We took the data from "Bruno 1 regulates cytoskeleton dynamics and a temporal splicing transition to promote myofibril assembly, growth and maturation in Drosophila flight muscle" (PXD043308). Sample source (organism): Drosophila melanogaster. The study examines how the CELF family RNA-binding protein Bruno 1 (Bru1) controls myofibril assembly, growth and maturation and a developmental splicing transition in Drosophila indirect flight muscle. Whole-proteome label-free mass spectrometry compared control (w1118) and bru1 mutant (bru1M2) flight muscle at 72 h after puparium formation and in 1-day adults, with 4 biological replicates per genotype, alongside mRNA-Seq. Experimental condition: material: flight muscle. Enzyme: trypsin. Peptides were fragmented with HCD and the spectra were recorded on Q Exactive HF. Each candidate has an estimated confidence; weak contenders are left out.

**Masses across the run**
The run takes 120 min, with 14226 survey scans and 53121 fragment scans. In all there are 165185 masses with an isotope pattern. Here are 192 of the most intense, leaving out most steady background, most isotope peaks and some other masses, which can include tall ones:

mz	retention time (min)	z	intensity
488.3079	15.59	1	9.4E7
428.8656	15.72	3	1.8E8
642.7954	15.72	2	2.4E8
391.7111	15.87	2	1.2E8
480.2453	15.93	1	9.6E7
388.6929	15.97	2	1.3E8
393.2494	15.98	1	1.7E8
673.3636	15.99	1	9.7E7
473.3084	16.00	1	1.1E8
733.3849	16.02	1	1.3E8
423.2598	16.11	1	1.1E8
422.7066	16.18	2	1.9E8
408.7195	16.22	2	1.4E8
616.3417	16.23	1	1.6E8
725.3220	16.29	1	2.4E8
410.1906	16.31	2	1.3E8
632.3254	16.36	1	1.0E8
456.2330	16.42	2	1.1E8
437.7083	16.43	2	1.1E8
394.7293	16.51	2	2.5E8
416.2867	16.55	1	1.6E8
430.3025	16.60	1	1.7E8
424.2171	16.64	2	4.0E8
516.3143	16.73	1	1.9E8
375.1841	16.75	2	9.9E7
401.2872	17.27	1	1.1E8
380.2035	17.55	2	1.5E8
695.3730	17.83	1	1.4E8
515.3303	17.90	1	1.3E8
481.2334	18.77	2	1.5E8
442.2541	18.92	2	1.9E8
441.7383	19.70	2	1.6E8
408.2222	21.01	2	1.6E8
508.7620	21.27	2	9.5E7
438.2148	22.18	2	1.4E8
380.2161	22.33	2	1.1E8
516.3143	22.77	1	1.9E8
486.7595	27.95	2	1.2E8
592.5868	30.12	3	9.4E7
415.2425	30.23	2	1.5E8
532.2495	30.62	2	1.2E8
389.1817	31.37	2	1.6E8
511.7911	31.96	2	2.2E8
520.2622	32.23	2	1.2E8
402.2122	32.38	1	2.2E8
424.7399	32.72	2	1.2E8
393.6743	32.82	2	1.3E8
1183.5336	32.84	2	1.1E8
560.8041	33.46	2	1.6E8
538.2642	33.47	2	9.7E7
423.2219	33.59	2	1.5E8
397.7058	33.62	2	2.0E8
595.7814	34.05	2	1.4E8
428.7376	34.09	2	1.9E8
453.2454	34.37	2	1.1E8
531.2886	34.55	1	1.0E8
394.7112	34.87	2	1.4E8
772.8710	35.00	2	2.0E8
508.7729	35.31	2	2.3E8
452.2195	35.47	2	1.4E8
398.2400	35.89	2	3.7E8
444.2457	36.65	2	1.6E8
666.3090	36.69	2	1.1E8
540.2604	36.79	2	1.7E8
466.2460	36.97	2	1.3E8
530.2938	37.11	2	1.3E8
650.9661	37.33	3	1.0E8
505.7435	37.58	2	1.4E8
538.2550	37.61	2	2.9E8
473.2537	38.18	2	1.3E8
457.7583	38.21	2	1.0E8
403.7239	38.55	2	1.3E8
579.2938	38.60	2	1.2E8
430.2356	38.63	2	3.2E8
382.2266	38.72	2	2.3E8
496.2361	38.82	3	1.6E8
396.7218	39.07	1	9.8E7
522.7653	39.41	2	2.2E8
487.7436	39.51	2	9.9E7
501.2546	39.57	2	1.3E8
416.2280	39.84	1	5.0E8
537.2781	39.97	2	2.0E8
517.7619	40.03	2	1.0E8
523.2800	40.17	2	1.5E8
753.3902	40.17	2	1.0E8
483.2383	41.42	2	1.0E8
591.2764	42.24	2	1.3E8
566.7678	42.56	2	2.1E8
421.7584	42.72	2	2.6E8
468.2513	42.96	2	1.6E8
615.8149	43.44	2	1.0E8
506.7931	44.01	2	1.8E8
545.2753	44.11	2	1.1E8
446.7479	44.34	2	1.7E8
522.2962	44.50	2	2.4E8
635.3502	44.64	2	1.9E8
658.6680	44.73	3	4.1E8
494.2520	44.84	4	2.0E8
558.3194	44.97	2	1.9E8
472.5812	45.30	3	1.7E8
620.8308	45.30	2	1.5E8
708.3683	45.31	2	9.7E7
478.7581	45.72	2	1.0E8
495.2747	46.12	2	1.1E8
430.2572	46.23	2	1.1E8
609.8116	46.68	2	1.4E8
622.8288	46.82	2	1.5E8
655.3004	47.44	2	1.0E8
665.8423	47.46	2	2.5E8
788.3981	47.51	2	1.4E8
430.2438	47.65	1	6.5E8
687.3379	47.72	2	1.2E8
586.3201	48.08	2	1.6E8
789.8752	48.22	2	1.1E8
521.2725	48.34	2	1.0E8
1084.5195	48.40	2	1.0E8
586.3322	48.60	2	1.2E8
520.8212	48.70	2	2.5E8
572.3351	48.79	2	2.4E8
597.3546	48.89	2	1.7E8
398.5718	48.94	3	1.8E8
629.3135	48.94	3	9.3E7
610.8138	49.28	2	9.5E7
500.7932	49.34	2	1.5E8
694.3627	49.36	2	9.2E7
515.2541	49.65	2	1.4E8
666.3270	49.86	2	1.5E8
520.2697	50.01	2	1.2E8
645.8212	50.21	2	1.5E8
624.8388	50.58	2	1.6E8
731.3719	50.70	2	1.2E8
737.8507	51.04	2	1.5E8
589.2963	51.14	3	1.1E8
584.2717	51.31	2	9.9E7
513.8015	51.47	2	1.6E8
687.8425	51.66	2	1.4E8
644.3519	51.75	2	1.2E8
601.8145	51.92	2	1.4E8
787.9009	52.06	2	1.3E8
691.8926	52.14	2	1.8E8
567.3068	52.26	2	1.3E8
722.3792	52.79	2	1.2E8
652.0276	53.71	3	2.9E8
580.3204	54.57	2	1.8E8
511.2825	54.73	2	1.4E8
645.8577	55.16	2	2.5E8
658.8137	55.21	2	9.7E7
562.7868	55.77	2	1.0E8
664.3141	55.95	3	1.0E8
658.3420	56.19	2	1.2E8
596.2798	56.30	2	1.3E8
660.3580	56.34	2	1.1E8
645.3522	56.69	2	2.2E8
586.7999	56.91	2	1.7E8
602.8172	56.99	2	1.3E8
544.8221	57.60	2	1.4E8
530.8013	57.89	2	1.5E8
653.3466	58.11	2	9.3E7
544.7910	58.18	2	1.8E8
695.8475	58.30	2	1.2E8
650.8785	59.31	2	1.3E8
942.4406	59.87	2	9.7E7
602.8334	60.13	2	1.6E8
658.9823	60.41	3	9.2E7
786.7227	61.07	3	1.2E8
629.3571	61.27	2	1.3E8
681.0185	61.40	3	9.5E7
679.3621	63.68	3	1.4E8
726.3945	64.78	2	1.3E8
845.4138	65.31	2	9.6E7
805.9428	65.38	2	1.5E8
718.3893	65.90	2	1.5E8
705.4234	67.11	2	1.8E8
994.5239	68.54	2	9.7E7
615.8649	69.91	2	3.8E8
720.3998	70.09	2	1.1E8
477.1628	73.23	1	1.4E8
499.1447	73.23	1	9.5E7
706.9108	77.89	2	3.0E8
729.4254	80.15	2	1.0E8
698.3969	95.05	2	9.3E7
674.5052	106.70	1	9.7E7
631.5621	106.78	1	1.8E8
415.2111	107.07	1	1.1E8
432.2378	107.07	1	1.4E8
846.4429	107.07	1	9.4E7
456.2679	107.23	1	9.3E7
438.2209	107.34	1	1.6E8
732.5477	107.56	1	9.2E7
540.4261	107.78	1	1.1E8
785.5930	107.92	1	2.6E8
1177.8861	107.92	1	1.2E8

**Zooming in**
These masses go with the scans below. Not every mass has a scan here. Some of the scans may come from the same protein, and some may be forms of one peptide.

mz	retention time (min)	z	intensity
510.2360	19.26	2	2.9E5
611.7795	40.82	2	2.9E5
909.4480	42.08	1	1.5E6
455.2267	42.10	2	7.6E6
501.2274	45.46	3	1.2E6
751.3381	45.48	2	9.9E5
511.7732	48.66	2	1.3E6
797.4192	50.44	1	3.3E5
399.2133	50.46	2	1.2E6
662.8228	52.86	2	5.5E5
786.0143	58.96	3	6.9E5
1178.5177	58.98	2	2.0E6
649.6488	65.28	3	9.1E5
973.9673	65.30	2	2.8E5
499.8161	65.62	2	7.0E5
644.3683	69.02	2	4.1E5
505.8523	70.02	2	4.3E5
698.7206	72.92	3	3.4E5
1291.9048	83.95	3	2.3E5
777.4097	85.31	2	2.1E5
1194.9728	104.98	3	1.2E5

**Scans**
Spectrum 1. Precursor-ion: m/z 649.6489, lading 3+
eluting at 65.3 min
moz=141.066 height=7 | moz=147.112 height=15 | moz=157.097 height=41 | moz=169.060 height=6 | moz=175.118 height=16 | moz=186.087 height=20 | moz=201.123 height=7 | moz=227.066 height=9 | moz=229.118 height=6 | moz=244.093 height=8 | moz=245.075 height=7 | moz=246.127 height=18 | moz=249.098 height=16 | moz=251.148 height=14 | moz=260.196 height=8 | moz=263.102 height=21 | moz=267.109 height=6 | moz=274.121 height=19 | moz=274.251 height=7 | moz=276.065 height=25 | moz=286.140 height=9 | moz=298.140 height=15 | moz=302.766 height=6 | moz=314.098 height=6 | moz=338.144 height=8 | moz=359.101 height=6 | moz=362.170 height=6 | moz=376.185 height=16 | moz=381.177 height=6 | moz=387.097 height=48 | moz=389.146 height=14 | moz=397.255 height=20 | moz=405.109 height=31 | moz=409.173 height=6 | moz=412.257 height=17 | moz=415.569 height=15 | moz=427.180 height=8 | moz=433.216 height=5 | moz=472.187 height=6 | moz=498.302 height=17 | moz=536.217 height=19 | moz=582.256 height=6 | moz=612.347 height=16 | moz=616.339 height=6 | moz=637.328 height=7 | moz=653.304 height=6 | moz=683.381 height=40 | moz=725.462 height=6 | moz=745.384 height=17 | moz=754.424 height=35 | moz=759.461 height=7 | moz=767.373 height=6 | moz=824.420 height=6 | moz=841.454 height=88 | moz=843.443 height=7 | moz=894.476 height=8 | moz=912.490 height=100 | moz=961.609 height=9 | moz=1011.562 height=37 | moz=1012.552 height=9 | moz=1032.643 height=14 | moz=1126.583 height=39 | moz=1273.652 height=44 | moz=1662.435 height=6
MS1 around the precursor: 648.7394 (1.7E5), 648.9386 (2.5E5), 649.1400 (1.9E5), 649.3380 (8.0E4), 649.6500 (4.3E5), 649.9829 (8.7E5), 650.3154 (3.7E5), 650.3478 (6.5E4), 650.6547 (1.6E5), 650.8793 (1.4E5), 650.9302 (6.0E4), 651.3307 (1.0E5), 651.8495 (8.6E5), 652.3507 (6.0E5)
Possible sequences:
  GVEDC[Carbamidomethyl]IFDVASAANTHLK, probability 99%
Source protein: NADH dehydrogenase (ubiquinone) complex I, assembly factor 6 homolog (sicily, Q9VYS5)
Matched peaks: y1 at 147.112, y2 at 260.196, y3 at 397.255, y4 at 498.302, y5 at 612.347, y6 at 683.381, y7 at 754.424, y8 at 841.454, y9 at 912.490, y10 at 1011.562, y11 at 1126.583, y12 at 1273.652, y12(2+) at 637.328, b2 at 157.097, b3 at 286.140, y8-NH3 at 824.420, y9-H2O at 894.476, int AN at 186.087, int VE-CO at 201.123, int ED-H2O at 227.066, int VE at 229.118, int ED at 245.075, int C[Carbamidomethyl]I-CO at 246.127, int HL at 251.148, int FD at 263.102, int C[Carbamidomethyl]I at 274.121, int DC[Carbamidomethyl] at 276.065, int FDV at 362.170, int IFD at 376.185, int EDC[Carbamidomethyl]-H2O at 387.097, int DC[Carbamidomethyl]I at 389.146, int EDC[Carbamidomethyl] at 405.109, int DC[Carbamidomethyl]IF at 536.217

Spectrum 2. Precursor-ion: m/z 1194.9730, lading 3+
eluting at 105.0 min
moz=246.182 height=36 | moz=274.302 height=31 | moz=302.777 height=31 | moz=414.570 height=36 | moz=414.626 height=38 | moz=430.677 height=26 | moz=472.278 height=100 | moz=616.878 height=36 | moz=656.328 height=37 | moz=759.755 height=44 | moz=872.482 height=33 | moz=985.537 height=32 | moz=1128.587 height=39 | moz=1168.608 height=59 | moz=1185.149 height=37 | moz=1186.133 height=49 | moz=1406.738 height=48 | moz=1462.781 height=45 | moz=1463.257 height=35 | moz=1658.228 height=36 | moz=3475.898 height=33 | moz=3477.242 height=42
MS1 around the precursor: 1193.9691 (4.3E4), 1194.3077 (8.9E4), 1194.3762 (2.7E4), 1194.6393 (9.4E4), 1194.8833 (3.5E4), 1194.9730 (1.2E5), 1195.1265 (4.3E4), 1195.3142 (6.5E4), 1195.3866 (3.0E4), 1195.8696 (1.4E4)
Possible sequences:
  IDAENLLEEAIIHISQAIEQNLHIEVTAPEVK as its M+3 isotope, probability 60%
  something unlisted, probability 40%
Source protein: LD35843p (Dmel\CG8187, Q7K1W5), if the peptide is right
Matched peaks: y2 at 246.182, y4 at 472.278, y8 at 872.482, y9 at 985.537, y20(2+) at 1128.587, y21(2+) at 1185.149, y26(2+) at 1462.781, b6 at 656.328

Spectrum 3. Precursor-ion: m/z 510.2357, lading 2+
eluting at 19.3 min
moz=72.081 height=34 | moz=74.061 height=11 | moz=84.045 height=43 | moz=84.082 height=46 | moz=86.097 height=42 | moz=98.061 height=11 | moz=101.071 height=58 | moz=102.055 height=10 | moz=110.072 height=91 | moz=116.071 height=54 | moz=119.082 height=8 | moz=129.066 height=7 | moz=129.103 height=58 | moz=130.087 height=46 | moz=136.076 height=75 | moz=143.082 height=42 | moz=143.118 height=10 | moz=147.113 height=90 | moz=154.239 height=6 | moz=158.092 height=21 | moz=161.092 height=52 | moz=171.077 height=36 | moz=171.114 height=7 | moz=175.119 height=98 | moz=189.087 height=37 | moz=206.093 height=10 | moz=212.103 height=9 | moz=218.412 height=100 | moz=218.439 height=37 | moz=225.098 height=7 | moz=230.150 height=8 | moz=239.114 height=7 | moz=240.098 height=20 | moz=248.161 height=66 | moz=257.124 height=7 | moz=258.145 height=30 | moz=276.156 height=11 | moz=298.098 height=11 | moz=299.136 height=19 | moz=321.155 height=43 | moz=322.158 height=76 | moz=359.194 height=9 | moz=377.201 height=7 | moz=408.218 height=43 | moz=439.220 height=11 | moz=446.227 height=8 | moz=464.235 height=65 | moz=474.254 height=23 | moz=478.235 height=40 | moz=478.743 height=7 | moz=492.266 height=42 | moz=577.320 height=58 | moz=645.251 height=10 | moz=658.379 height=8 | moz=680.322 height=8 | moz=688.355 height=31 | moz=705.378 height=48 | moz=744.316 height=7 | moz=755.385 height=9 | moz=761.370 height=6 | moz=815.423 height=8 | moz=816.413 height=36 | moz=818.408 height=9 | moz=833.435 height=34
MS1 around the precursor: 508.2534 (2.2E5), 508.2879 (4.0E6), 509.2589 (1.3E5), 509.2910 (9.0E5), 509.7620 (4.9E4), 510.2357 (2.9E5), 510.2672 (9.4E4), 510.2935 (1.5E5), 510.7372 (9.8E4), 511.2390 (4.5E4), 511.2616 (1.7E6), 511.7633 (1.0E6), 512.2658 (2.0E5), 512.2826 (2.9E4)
Possible sequences:
  HC[Carbamidomethyl]M[Oxidation]SLVEK, probability 99%
Source protein: NADH dehydrogenase (ubiquinone) complex I, assembly factor 6 homolog (sicily, Q9VYS5)
Matched peaks: y1 at 147.113, y2 at 276.156, b2 at 298.098, b5 at 645.251, b6 at 744.316, y1-H2O at 129.103, y1-NH3 at 130.087, y2-H2O at 258.145, y6-CH4SO at 658.379, y7-CH4SO at 818.408, b6-CH4SO at 680.322, p-CH4SO(2+) at 478.235, immonium V at 72.081, immonium E-H2O at 84.045, immonium K-NH3 at 84.082, immonium L/I at 86.097, immonium E at 102.055, immonium H at 110.072

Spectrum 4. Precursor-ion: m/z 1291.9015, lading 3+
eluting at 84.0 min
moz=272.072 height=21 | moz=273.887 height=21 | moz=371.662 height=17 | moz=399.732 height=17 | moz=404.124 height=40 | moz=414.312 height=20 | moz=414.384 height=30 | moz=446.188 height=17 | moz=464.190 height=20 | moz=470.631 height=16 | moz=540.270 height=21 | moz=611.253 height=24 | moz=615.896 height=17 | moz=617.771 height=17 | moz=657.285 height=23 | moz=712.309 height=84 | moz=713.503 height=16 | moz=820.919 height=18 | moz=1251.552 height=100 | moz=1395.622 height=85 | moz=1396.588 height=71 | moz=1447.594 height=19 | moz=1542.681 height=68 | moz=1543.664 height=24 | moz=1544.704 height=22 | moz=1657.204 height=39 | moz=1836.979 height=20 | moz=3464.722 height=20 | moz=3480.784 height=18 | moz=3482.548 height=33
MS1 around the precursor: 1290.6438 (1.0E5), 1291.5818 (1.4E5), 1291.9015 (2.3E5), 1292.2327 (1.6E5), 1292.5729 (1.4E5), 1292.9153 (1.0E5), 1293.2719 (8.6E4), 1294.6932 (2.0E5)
Possible sequences:
  WENPLM[Oxidation]GWASSGDPLSNMN[Deamidated]VQFGSPEEAITFC[Carbamidomethyl]ER, probability 20%
  WENPLM[Oxidation]GWASSGDPLSN[Deamidated]MNVQFGSPEEAITFC[Carbamidomethyl]ER, probability 20%
  WENPLM[Oxidation]GWASSGDPLSNMNVQFGSPEEAITFC[Carbamidomethyl]ER as its M+1 isotope, probability 10%
  something unlisted, probability 50%
Source protein: NADH dehydrogenase [ubiquinone] iron-sulfur protein 4, mitochondrial (ND-18, Q9VWI0), if the peptide is right
Matched peaks (first sequence): y3 at 464.190, y4 at 611.253, y5 at 712.309, y10 at 1251.552, y12 at 1395.622, y13 at 1542.681, b13 at 1447.594, y3-H2O at 446.188, y10-NH3(2+) at 617.771

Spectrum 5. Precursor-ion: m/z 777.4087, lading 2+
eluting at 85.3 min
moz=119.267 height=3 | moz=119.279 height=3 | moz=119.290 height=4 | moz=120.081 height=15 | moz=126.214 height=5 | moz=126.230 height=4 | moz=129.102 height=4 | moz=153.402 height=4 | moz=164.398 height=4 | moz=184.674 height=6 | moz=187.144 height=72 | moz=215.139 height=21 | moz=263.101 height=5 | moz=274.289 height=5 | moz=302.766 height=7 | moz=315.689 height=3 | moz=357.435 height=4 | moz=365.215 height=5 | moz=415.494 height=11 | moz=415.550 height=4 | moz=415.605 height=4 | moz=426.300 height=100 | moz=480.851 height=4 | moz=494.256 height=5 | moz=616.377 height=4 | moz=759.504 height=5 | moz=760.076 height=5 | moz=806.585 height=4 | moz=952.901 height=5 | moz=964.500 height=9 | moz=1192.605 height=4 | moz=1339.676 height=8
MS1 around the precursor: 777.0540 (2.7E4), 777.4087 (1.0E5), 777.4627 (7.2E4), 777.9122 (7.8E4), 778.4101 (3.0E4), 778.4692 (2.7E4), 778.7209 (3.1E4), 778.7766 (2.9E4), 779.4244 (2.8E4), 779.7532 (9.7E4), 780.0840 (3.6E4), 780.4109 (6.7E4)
Possible sequences:
  TIFDIDELLEFAK, probability 90%
Source protein: Phosphotriesterase-related protein (CG18473, Q9VHF2)
Matched peaks: y3 at 365.215, y4 at 494.256, y8 at 964.500, y10 at 1192.605, y11 at 1339.676, b2 at 215.139, y1-H2O at 129.102, a2 at 187.144, int FD at 263.101, immonium F at 120.081

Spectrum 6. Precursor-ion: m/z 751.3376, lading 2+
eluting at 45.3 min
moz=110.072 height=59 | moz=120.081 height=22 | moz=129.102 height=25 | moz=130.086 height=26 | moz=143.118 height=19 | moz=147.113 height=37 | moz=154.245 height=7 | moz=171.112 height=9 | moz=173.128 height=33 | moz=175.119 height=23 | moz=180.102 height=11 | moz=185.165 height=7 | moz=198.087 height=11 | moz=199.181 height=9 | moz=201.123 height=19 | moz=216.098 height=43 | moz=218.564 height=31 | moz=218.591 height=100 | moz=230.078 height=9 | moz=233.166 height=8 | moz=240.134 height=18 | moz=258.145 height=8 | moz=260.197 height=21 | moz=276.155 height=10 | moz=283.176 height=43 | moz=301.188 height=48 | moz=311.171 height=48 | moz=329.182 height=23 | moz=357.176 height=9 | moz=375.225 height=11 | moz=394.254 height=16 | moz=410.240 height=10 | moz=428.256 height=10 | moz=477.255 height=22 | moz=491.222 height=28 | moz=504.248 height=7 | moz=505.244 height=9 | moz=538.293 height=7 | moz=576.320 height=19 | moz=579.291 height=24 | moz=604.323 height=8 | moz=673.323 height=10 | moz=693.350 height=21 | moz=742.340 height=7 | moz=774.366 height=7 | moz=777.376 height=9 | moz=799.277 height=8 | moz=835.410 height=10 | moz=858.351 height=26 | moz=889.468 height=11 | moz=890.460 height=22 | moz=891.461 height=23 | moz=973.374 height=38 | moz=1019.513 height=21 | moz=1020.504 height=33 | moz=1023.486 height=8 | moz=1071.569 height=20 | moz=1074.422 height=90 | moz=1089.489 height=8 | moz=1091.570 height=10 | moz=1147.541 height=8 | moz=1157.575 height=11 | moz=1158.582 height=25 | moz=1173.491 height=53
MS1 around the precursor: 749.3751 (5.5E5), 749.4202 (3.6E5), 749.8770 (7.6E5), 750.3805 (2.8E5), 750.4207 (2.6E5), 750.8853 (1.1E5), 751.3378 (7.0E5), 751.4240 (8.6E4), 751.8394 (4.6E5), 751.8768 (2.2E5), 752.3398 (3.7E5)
Possible sequences:
  AGSIVTDC[Carbamidomethyl]C[Carbamidomethyl]YVEK, probability 99%
Source protein: LD35843p (Dmel\CG8187, Q7K1W5)
Matched peaks: y1 at 147.113, y2 at 276.155, y3 at 375.225, y6 at 858.351, y7 at 973.374, y8 at 1074.422, y9 at 1173.491, b3 at 216.098, b4 at 329.182, y1-H2O at 129.102, y1-NH3 at 130.086, y2-H2O at 258.145, b3-H2O at 198.087, b4-H2O at 311.171, b5-H2O at 410.240, a4 at 301.188

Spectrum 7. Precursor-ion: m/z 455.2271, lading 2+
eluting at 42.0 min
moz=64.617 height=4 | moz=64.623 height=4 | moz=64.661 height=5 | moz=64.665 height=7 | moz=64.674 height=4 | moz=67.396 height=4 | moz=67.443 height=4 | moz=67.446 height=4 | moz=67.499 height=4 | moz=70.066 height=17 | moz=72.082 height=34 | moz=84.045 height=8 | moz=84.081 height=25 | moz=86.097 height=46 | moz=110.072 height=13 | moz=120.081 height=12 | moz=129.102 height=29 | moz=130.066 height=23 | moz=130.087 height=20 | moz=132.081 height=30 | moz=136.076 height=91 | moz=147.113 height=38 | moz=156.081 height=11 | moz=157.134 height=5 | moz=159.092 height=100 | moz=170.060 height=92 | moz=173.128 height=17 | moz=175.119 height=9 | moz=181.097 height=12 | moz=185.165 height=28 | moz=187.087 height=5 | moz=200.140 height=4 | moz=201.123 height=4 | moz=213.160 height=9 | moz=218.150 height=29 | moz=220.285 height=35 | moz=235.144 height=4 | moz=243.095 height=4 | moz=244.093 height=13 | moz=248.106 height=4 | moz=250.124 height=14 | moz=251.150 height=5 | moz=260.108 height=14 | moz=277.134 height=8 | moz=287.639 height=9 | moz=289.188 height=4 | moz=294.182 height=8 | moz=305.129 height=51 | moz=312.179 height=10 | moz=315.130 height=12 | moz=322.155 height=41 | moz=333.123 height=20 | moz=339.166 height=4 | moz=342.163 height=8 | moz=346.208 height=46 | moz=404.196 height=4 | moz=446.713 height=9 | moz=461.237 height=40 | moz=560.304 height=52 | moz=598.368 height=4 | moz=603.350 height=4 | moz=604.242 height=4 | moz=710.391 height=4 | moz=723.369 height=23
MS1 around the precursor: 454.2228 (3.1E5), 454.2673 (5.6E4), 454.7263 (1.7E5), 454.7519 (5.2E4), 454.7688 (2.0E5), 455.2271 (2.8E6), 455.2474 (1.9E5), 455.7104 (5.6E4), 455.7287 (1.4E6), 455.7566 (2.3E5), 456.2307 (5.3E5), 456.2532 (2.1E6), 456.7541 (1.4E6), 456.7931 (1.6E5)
Possible sequences:
  WYVDGAAK, probability 99%
Source protein: NADH dehydrogenase [ubiquinone] iron-sulfur protein 4, mitochondrial (ND-18, Q9VWI0)
Matched peaks: y1 at 147.113, y2 at 218.150, y3 at 289.188, y4 at 346.208, y5 at 461.237, y6 at 560.304, y7 at 723.369, y1-H2O at 129.102, y1-NH3 at 130.087, y2-H2O at 200.140, y2-NH3 at 201.123, a2 at 322.155, p-NH3(2+) at 446.713, int DGA at 244.093, int DGAA at 315.130, immonium V at 72.082, immonium K-NH3 at 84.081, immonium Y at 136.076, immonium W at 159.092

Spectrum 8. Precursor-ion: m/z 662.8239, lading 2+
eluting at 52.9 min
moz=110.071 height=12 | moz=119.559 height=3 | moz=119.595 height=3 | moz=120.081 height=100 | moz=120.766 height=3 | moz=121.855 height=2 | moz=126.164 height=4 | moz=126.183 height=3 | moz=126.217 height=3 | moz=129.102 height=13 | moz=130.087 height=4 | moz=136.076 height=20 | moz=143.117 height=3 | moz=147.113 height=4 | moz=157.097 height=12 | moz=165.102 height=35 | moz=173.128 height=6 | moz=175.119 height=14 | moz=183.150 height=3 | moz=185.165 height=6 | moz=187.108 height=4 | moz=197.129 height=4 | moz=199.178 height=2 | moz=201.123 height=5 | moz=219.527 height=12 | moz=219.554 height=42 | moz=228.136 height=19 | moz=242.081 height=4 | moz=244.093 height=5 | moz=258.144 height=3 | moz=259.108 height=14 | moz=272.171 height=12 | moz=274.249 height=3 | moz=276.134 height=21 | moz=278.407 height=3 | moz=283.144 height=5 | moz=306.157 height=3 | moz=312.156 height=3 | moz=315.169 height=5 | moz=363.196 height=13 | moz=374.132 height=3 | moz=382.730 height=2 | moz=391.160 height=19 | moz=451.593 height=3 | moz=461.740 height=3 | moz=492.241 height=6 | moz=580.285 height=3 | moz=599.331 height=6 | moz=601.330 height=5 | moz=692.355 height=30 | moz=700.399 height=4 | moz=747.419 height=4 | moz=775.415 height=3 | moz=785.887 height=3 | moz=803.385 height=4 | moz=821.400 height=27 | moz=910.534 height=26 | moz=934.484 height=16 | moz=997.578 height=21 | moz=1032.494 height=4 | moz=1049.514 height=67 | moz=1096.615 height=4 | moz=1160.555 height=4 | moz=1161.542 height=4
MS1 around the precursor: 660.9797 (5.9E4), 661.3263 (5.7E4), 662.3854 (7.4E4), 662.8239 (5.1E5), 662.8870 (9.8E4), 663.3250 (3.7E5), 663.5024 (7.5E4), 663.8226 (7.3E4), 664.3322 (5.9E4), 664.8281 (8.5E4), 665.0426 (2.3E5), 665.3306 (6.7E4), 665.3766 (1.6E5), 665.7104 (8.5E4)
Possible sequences:
  FQDLESLESTR, probability 99%
Source protein: GH11294p (SmydA-1, Q7K561)
Matched peaks: y1 at 175.119, y3 at 363.196, y4 at 492.241, y6 at 692.355, y7 at 821.400, y8 at 934.484, y9 at 1049.514, b2 at 276.134, b3 at 391.160, y7-H2O at 803.385, y9-NH3 at 1032.494, y10-H2O(2+) at 580.285, b2-NH3 at 259.108, b3-NH3 at 374.132, int SL-CO at 173.128, int SL at 201.123, int QD at 244.093, immonium F at 120.081
Another precursor seems to contribute: GVAVSPIVTVEPR (2+), giving b2 at 157.097, b3 at 228.136, y2 at 272.171, y5 at 601.330, y6 at 700.399, y8 at 910.534

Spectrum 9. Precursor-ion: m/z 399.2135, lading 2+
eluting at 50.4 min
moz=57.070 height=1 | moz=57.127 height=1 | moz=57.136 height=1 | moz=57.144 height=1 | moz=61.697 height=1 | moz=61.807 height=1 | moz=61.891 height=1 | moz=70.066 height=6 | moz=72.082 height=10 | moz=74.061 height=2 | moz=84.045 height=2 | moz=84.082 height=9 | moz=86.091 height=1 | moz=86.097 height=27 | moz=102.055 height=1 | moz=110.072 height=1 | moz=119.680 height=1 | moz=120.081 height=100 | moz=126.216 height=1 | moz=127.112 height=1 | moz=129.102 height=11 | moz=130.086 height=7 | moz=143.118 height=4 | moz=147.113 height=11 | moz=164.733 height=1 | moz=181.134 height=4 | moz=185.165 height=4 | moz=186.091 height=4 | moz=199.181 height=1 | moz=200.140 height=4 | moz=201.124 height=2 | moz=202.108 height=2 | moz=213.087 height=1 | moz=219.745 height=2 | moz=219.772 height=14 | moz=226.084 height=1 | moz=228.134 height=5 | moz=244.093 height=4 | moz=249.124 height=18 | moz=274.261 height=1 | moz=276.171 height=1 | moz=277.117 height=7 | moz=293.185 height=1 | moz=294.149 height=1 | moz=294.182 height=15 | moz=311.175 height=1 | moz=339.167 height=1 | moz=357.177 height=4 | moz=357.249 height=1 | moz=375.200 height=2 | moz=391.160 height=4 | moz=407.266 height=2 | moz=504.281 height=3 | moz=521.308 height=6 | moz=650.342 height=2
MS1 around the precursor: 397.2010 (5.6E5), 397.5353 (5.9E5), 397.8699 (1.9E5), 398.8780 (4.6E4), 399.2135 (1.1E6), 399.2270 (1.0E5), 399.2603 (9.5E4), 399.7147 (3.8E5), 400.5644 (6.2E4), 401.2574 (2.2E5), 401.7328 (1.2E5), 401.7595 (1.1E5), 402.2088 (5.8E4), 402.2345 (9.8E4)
Possible sequences:
  EFGGIFK, probability 85%
  something unlisted, probability 15%
Source protein: Protein KRI1 homolog (CG5645, Q9VTU0)
Matched peaks: y1 at 147.113, y2 at 294.182, y3 at 407.266, y5 at 521.308, b2 at 277.117, b4 at 391.160, y1-H2O at 129.102, y1-NH3 at 130.086, y2-H2O at 276.171, y5-NH3 at 504.281, a1 at 102.055, a2 at 249.124, int GGI at 228.134, int FGGI at 375.200, immonium E-H2O at 84.045, immonium K-NH3 at 84.082, immonium L/I at 86.097, immonium F at 120.081

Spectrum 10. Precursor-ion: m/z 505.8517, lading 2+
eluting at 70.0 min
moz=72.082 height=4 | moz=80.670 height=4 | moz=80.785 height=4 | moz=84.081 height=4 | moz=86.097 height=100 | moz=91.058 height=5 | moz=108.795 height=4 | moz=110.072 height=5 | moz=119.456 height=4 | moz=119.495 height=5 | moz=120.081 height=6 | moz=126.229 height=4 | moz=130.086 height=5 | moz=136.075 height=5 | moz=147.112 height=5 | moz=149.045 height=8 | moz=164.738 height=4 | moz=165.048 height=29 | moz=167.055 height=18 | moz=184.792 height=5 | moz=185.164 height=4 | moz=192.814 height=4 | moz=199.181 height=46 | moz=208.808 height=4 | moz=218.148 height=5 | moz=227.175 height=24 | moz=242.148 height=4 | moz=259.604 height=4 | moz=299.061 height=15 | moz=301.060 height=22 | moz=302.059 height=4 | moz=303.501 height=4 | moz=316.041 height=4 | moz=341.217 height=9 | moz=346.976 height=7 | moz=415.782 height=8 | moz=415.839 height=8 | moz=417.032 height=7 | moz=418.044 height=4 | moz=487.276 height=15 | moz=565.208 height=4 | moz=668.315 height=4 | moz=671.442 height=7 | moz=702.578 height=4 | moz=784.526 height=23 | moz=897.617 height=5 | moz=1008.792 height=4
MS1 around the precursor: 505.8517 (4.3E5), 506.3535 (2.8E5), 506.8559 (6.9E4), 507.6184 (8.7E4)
Possible sequences:
  ILLVQLLAK, probability 99%
Source protein: GH11294p (SmydA-1, Q7K561)
Matched peaks: y1 at 147.112, y2 at 218.148, y6 at 671.442, y7 at 784.526, y8 at 897.617, b2 at 227.175, y1-NH3 at 130.086, a2 at 199.181, int QL at 242.148, int LVQ at 341.217, immonium V at 72.082, immonium K-NH3 at 84.081, immonium L/I at 86.097

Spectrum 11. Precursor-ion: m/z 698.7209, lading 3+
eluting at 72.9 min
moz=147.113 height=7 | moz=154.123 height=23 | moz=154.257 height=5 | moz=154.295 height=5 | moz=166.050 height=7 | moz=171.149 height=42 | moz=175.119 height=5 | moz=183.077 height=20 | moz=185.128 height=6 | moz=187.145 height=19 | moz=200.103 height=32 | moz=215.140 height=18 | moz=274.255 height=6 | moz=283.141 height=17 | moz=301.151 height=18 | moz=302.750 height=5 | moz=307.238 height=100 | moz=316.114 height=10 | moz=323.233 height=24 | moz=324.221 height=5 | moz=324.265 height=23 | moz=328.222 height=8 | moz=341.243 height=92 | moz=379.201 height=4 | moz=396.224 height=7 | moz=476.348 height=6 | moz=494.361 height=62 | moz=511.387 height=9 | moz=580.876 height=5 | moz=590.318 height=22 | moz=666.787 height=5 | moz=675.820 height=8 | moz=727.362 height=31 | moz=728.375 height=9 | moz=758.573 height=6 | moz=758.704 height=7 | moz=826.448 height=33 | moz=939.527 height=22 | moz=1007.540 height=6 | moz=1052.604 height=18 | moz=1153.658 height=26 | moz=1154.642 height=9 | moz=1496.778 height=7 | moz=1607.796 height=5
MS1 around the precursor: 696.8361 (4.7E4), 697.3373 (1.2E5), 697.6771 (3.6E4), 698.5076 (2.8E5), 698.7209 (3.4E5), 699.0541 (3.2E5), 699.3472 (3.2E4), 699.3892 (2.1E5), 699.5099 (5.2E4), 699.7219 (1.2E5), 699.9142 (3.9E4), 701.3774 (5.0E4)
Possible sequences:
  AQTLLAEDVTLLVHGESGLK, probability 99%
Source protein: Tyrosine--tRNA ligase, mitochondrial (TyrRS-m, Q9W107)
Matched peaks: y1 at 147.113, y6 at 590.318, y7 at 727.362, y8 at 826.448, y9 at 939.527, y10 at 1052.604, y11 at 1153.658, y14 at 1496.778, b2 at 200.103, b3 at 301.151, b2-NH3 at 183.077, b3-H2O at 283.141, b4-H2O at 396.224, int AED at 316.114, int TLL at 328.222

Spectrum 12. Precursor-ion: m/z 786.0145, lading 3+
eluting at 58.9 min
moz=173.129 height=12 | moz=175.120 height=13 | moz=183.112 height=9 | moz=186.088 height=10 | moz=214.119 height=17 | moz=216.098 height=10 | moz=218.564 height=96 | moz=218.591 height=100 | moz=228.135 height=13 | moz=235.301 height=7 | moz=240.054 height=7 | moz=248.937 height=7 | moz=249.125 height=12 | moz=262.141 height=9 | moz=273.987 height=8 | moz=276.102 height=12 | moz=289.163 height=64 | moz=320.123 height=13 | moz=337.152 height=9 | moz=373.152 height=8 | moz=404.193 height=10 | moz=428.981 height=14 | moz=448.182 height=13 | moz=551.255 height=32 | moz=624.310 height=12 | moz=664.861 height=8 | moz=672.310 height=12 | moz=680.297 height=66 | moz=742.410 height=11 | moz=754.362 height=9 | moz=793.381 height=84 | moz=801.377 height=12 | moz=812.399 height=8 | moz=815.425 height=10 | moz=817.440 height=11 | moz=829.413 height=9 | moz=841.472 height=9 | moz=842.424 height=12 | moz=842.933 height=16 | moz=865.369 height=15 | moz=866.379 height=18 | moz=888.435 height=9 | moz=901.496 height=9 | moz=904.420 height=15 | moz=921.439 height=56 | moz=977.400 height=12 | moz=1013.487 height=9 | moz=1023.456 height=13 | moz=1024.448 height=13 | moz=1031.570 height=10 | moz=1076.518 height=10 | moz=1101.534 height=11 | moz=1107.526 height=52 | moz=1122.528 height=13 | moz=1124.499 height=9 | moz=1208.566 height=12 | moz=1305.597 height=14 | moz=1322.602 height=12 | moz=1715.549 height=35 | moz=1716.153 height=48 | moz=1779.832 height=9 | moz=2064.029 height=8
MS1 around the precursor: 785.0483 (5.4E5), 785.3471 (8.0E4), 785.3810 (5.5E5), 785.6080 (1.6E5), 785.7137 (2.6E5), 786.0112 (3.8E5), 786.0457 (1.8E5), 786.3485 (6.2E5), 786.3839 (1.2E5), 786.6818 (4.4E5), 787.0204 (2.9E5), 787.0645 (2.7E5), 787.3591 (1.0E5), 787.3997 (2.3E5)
Possible sequences:
  NAM[Oxidation]QSGTDNVNTWQIEFDNR, probability 99%
Source protein: NADH dehydrogenase [ubiquinone] iron-sulfur protein 4, mitochondrial (ND-18, Q9VWI0)
Matched peaks: y1 at 175.120, y2 at 289.163, y3 at 404.193, y4 at 551.255, y5 at 680.297, y6 at 793.381, y7 at 921.439, y8 at 1107.526, y9 at 1208.566, y10 at 1322.602, b2 at 186.088, y7-NH3 at 904.420, y10-NH3 at 1305.597

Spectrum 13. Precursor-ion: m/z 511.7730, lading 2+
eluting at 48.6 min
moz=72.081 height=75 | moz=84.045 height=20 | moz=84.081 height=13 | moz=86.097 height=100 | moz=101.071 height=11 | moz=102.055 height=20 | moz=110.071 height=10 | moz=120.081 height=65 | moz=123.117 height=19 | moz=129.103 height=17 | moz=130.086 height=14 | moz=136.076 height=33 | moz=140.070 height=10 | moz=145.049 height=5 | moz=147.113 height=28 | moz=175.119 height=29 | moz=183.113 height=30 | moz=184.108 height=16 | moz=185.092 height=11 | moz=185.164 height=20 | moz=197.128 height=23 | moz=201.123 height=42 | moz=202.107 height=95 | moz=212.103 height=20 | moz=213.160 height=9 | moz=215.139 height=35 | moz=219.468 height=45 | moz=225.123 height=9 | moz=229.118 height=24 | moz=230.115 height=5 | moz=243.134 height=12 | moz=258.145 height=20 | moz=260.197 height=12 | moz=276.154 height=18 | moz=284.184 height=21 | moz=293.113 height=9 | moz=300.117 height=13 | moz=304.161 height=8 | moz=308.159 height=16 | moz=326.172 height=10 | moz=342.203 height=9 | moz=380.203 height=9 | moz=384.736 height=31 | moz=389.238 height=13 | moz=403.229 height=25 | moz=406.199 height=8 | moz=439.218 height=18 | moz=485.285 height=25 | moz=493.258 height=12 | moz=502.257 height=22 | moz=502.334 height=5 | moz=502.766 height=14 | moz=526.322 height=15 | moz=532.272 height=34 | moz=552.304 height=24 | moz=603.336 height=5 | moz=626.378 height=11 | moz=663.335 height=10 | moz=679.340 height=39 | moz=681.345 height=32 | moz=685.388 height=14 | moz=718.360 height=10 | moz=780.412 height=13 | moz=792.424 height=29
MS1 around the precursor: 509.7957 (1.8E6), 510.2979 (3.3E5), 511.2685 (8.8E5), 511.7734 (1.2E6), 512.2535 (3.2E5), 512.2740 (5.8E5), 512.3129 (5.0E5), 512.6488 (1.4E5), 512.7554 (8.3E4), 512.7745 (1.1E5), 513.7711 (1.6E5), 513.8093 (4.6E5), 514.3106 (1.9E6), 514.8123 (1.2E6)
Possible sequences:
  ELVELYEK, probability 99%
Source protein: GH11294p (SmydA-1, Q7K561)
Matched peaks: y1 at 147.113, y2 at 276.154, y3 at 439.218, y4 at 552.304, y5 at 681.345, y6 at 780.412, b2 at 243.134, b3 at 342.203, y1-H2O at 129.103, y1-NH3 at 130.086, y2-H2O at 258.145, y5-H2O at 663.335, b2-H2O at 225.123, a1 at 102.055, a2 at 215.139, p-H2O(2+) at 502.766, int ELY at 406.199, immonium V at 72.081, immonium E-H2O at 84.045, immonium K-NH3 at 84.081, immonium L/I at 86.097, immonium Y at 136.076

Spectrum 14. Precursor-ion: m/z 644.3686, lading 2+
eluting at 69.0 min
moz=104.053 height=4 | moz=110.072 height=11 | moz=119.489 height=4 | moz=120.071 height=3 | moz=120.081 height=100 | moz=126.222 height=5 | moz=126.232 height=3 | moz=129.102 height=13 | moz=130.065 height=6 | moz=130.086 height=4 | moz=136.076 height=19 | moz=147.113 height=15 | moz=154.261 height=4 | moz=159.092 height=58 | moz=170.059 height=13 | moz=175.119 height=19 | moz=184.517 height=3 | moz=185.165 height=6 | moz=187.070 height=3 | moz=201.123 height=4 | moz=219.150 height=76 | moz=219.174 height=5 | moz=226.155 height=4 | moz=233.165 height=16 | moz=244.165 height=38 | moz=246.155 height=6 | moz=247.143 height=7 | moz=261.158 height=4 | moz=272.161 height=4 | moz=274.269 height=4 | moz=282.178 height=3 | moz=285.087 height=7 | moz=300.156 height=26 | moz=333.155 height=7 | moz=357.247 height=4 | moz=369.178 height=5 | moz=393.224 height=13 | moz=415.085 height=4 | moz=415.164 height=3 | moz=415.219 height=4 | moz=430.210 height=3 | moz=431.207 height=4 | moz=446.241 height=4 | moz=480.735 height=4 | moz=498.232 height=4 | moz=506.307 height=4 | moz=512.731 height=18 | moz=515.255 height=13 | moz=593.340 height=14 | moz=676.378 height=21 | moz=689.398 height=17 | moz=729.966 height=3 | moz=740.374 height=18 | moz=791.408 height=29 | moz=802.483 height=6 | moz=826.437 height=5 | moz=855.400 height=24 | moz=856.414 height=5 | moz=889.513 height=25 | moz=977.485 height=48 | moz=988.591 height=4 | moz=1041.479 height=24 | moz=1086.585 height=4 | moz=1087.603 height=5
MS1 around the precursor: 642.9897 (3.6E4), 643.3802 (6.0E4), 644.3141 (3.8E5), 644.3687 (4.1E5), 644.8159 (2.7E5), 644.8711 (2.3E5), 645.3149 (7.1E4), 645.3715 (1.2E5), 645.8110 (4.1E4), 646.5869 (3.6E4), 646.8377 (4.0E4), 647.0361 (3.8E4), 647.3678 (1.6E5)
Possible sequences:
  ADLVSIGQFIPK, probability 99%
Source protein: GH11294p (SmydA-1, Q7K561)
Matched peaks: y1 at 147.113, y2 at 244.165, y3 at 357.247, y6 at 689.398, y7 at 802.483, y8 at 889.513, y9 at 988.591, b2 at 187.070, b3 at 300.156, y1-H2O at 129.102, y1-NH3 at 130.086, y2-H2O at 226.155, a3 at 272.161, int GQF at 333.155, int DLVS at 415.219, int IGQF at 446.241, immonium F at 120.081
Another precursor seems to contribute: FVWDM[Oxidation]SLFAR (2+), giving y1 at 175.119, y2 at 246.155, b2 at 247.143, y3 at 393.224, y4 at 506.307, y5 at 593.340, y6 at 740.374, y7 at 855.400, y8 at 1041.479

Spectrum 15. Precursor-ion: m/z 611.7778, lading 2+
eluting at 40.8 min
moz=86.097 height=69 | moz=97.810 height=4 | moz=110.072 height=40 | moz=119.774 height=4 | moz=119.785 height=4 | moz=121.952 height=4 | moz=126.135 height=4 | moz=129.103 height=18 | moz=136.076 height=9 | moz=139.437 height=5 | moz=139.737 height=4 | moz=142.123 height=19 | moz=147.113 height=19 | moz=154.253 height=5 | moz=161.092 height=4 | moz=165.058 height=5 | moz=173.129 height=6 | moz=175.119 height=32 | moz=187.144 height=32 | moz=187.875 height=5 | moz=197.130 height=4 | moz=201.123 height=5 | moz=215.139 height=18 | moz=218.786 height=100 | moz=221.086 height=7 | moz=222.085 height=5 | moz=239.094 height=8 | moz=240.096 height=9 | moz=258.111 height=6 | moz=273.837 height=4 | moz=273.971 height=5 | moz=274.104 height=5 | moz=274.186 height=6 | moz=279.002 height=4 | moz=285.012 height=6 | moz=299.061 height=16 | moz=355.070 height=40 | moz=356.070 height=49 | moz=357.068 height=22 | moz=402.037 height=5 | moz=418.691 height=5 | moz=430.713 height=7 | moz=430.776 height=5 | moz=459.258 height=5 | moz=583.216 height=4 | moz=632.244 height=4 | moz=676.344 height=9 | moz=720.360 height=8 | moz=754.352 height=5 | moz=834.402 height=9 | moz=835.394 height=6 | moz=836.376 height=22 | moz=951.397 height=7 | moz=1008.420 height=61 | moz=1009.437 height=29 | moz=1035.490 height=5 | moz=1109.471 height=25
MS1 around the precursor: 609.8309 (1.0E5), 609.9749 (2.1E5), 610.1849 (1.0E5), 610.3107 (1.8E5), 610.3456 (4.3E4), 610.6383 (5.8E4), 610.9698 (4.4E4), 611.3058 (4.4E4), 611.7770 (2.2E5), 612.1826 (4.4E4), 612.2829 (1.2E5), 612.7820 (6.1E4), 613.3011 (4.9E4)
Possible sequences:
  ITGDC[Carbamidomethyl]C[Carbamidomethyl]ELVR, probability 90%
Source protein: Eukaryotic translation initiation factor 4E-binding protein Mextli (mxt, Q9VR35)
Matched peaks: y1 at 175.119, y2 at 274.186, y5 at 676.344, y6 at 836.376, y6(2+) at 418.691, y7 at 951.397, y8 at 1008.420, y9 at 1109.471, b2 at 215.139, b2-H2O at 197.130, a2 at 187.144, int TGD at 274.104, immonium L/I at 86.097

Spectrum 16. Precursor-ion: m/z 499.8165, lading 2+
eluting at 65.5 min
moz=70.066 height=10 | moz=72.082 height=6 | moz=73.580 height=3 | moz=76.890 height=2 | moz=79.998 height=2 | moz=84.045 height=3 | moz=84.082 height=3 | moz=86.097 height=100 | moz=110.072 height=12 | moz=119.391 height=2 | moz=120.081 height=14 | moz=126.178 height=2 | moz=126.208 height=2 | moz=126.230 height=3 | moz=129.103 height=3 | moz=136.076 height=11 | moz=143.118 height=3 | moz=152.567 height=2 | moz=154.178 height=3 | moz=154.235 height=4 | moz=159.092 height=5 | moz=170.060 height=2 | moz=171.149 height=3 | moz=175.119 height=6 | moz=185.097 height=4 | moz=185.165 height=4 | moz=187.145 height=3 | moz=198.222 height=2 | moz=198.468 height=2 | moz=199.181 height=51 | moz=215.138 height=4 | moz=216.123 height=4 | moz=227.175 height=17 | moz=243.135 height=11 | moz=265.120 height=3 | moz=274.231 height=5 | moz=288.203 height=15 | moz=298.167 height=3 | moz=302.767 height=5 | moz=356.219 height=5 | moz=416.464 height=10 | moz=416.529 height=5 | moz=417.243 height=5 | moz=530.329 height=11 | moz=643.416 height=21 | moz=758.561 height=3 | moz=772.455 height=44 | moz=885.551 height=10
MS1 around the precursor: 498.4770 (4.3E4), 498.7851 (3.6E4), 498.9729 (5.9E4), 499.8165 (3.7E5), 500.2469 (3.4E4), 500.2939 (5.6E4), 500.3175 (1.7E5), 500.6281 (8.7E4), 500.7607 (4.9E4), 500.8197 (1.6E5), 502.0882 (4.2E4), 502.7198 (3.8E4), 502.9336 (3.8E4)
Possible sequences:
  LLELIELR, probability 99%
Source protein: Eukaryotic translation initiation factor 4E-binding protein Mextli (mxt, Q9VR35)
Matched peaks: y1 at 175.119, y2 at 288.203, y3 at 417.243, y4 at 530.329, y5 at 643.416, y6 at 772.455, y7 at 885.551, b2 at 227.175, b3 at 356.219, a2 at 199.181, int LE-CO at 215.138, int LE at 243.135, immonium E-H2O at 84.045, immonium L/I at 86.097

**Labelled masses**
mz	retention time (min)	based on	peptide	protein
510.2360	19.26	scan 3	HC[Carbamidomethyl]M[Oxidation]SLVEK	sicily
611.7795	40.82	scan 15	ITGDC[Carbamidomethyl]C[Carbamidomethyl]ELVR	mxt
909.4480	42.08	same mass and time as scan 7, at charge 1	WYVDGAAK	ND-18
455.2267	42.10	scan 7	WYVDGAAK	ND-18
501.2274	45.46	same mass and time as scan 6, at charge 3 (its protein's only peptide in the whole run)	AGSIVTDC[Carbamidomethyl]C[Carbamidomethyl]YVEK	LD35843p (Q7K1W5) (rests on one peptide)
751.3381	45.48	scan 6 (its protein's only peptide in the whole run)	AGSIVTDC[Carbamidomethyl]C[Carbamidomethyl]YVEK	LD35843p (Q7K1W5) (rests on one peptide)
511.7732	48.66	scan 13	ELVELYEK	SmydA-1
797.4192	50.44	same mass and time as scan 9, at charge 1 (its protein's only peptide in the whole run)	EFGGIFK	CG5645 (rests on one peptide)
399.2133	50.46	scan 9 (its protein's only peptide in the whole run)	EFGGIFK	CG5645 (rests on one peptide)
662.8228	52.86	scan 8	FQDLESLESTR	SmydA-1
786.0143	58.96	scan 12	NAM[Oxidation]QSGTDNVNTWQIEFDNR	ND-18
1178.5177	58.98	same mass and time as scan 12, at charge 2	NAM[Oxidation]QSGTDNVNTWQIEFDNR	ND-18
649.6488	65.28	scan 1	GVEDC[Carbamidomethyl]IFDVASAANTHLK	sicily
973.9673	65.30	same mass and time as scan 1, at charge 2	GVEDC[Carbamidomethyl]IFDVASAANTHLK	sicily
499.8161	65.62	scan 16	LLELIELR	mxt
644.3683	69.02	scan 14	ADLVSIGQFIPK	SmydA-1
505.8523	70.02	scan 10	ILLVQLLAK	SmydA-1
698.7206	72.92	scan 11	AQTLLAEDVTLLVHGESGLK	TyrRS-m
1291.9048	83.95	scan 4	WENPLM[Oxidation]GWASSGDPLSNMN[Deamidated]VQFGSPEEAITFC[Carbamidomethyl]ER (only a guess)	ND-18, if the peptide is right
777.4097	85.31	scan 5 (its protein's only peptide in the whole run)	TIFDIDELLEFAK	CG18473 (rests on one peptide)
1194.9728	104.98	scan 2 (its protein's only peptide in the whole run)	IDAENLLEEAIIHISQAIEQNLHIEVTAPEVK as its M+3 isotope (uncertain)	LD35843p (Q7K1W5), if the peptide is right (rests on one peptide)

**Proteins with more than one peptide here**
- Scans 1 and 3: 2 peptides of NADH dehydrogenase (ubiquinone) complex I, assembly factor 6 homolog (sicily, Q9VYS5). These scans cover residues 55-62 and 255-272 of its 334 residues.
- Scans 7 and 12: 2 peptides of NADH dehydrogenase [ubiquinone] iron-sulfur protein 4, mitochondrial (ND-18, Q9VWI0). These scans cover residues 92-111 and 152-159 of its 183 residues. Scan 4 may belong here too.
- Scans 8, 10, 13 and 14: 4 peptides of GH11294p (SmydA-1, Q7K561). These scans cover residues 166-176, 184-195, 395-403 and 425-432 of its 513 residues.
- Scans 15 and 16: 2 peptides of Eukaryotic translation initiation factor 4E-binding protein Mextli (mxt, Q9VR35). These scans cover residues 104-111 and 436-445 of its 653 residues.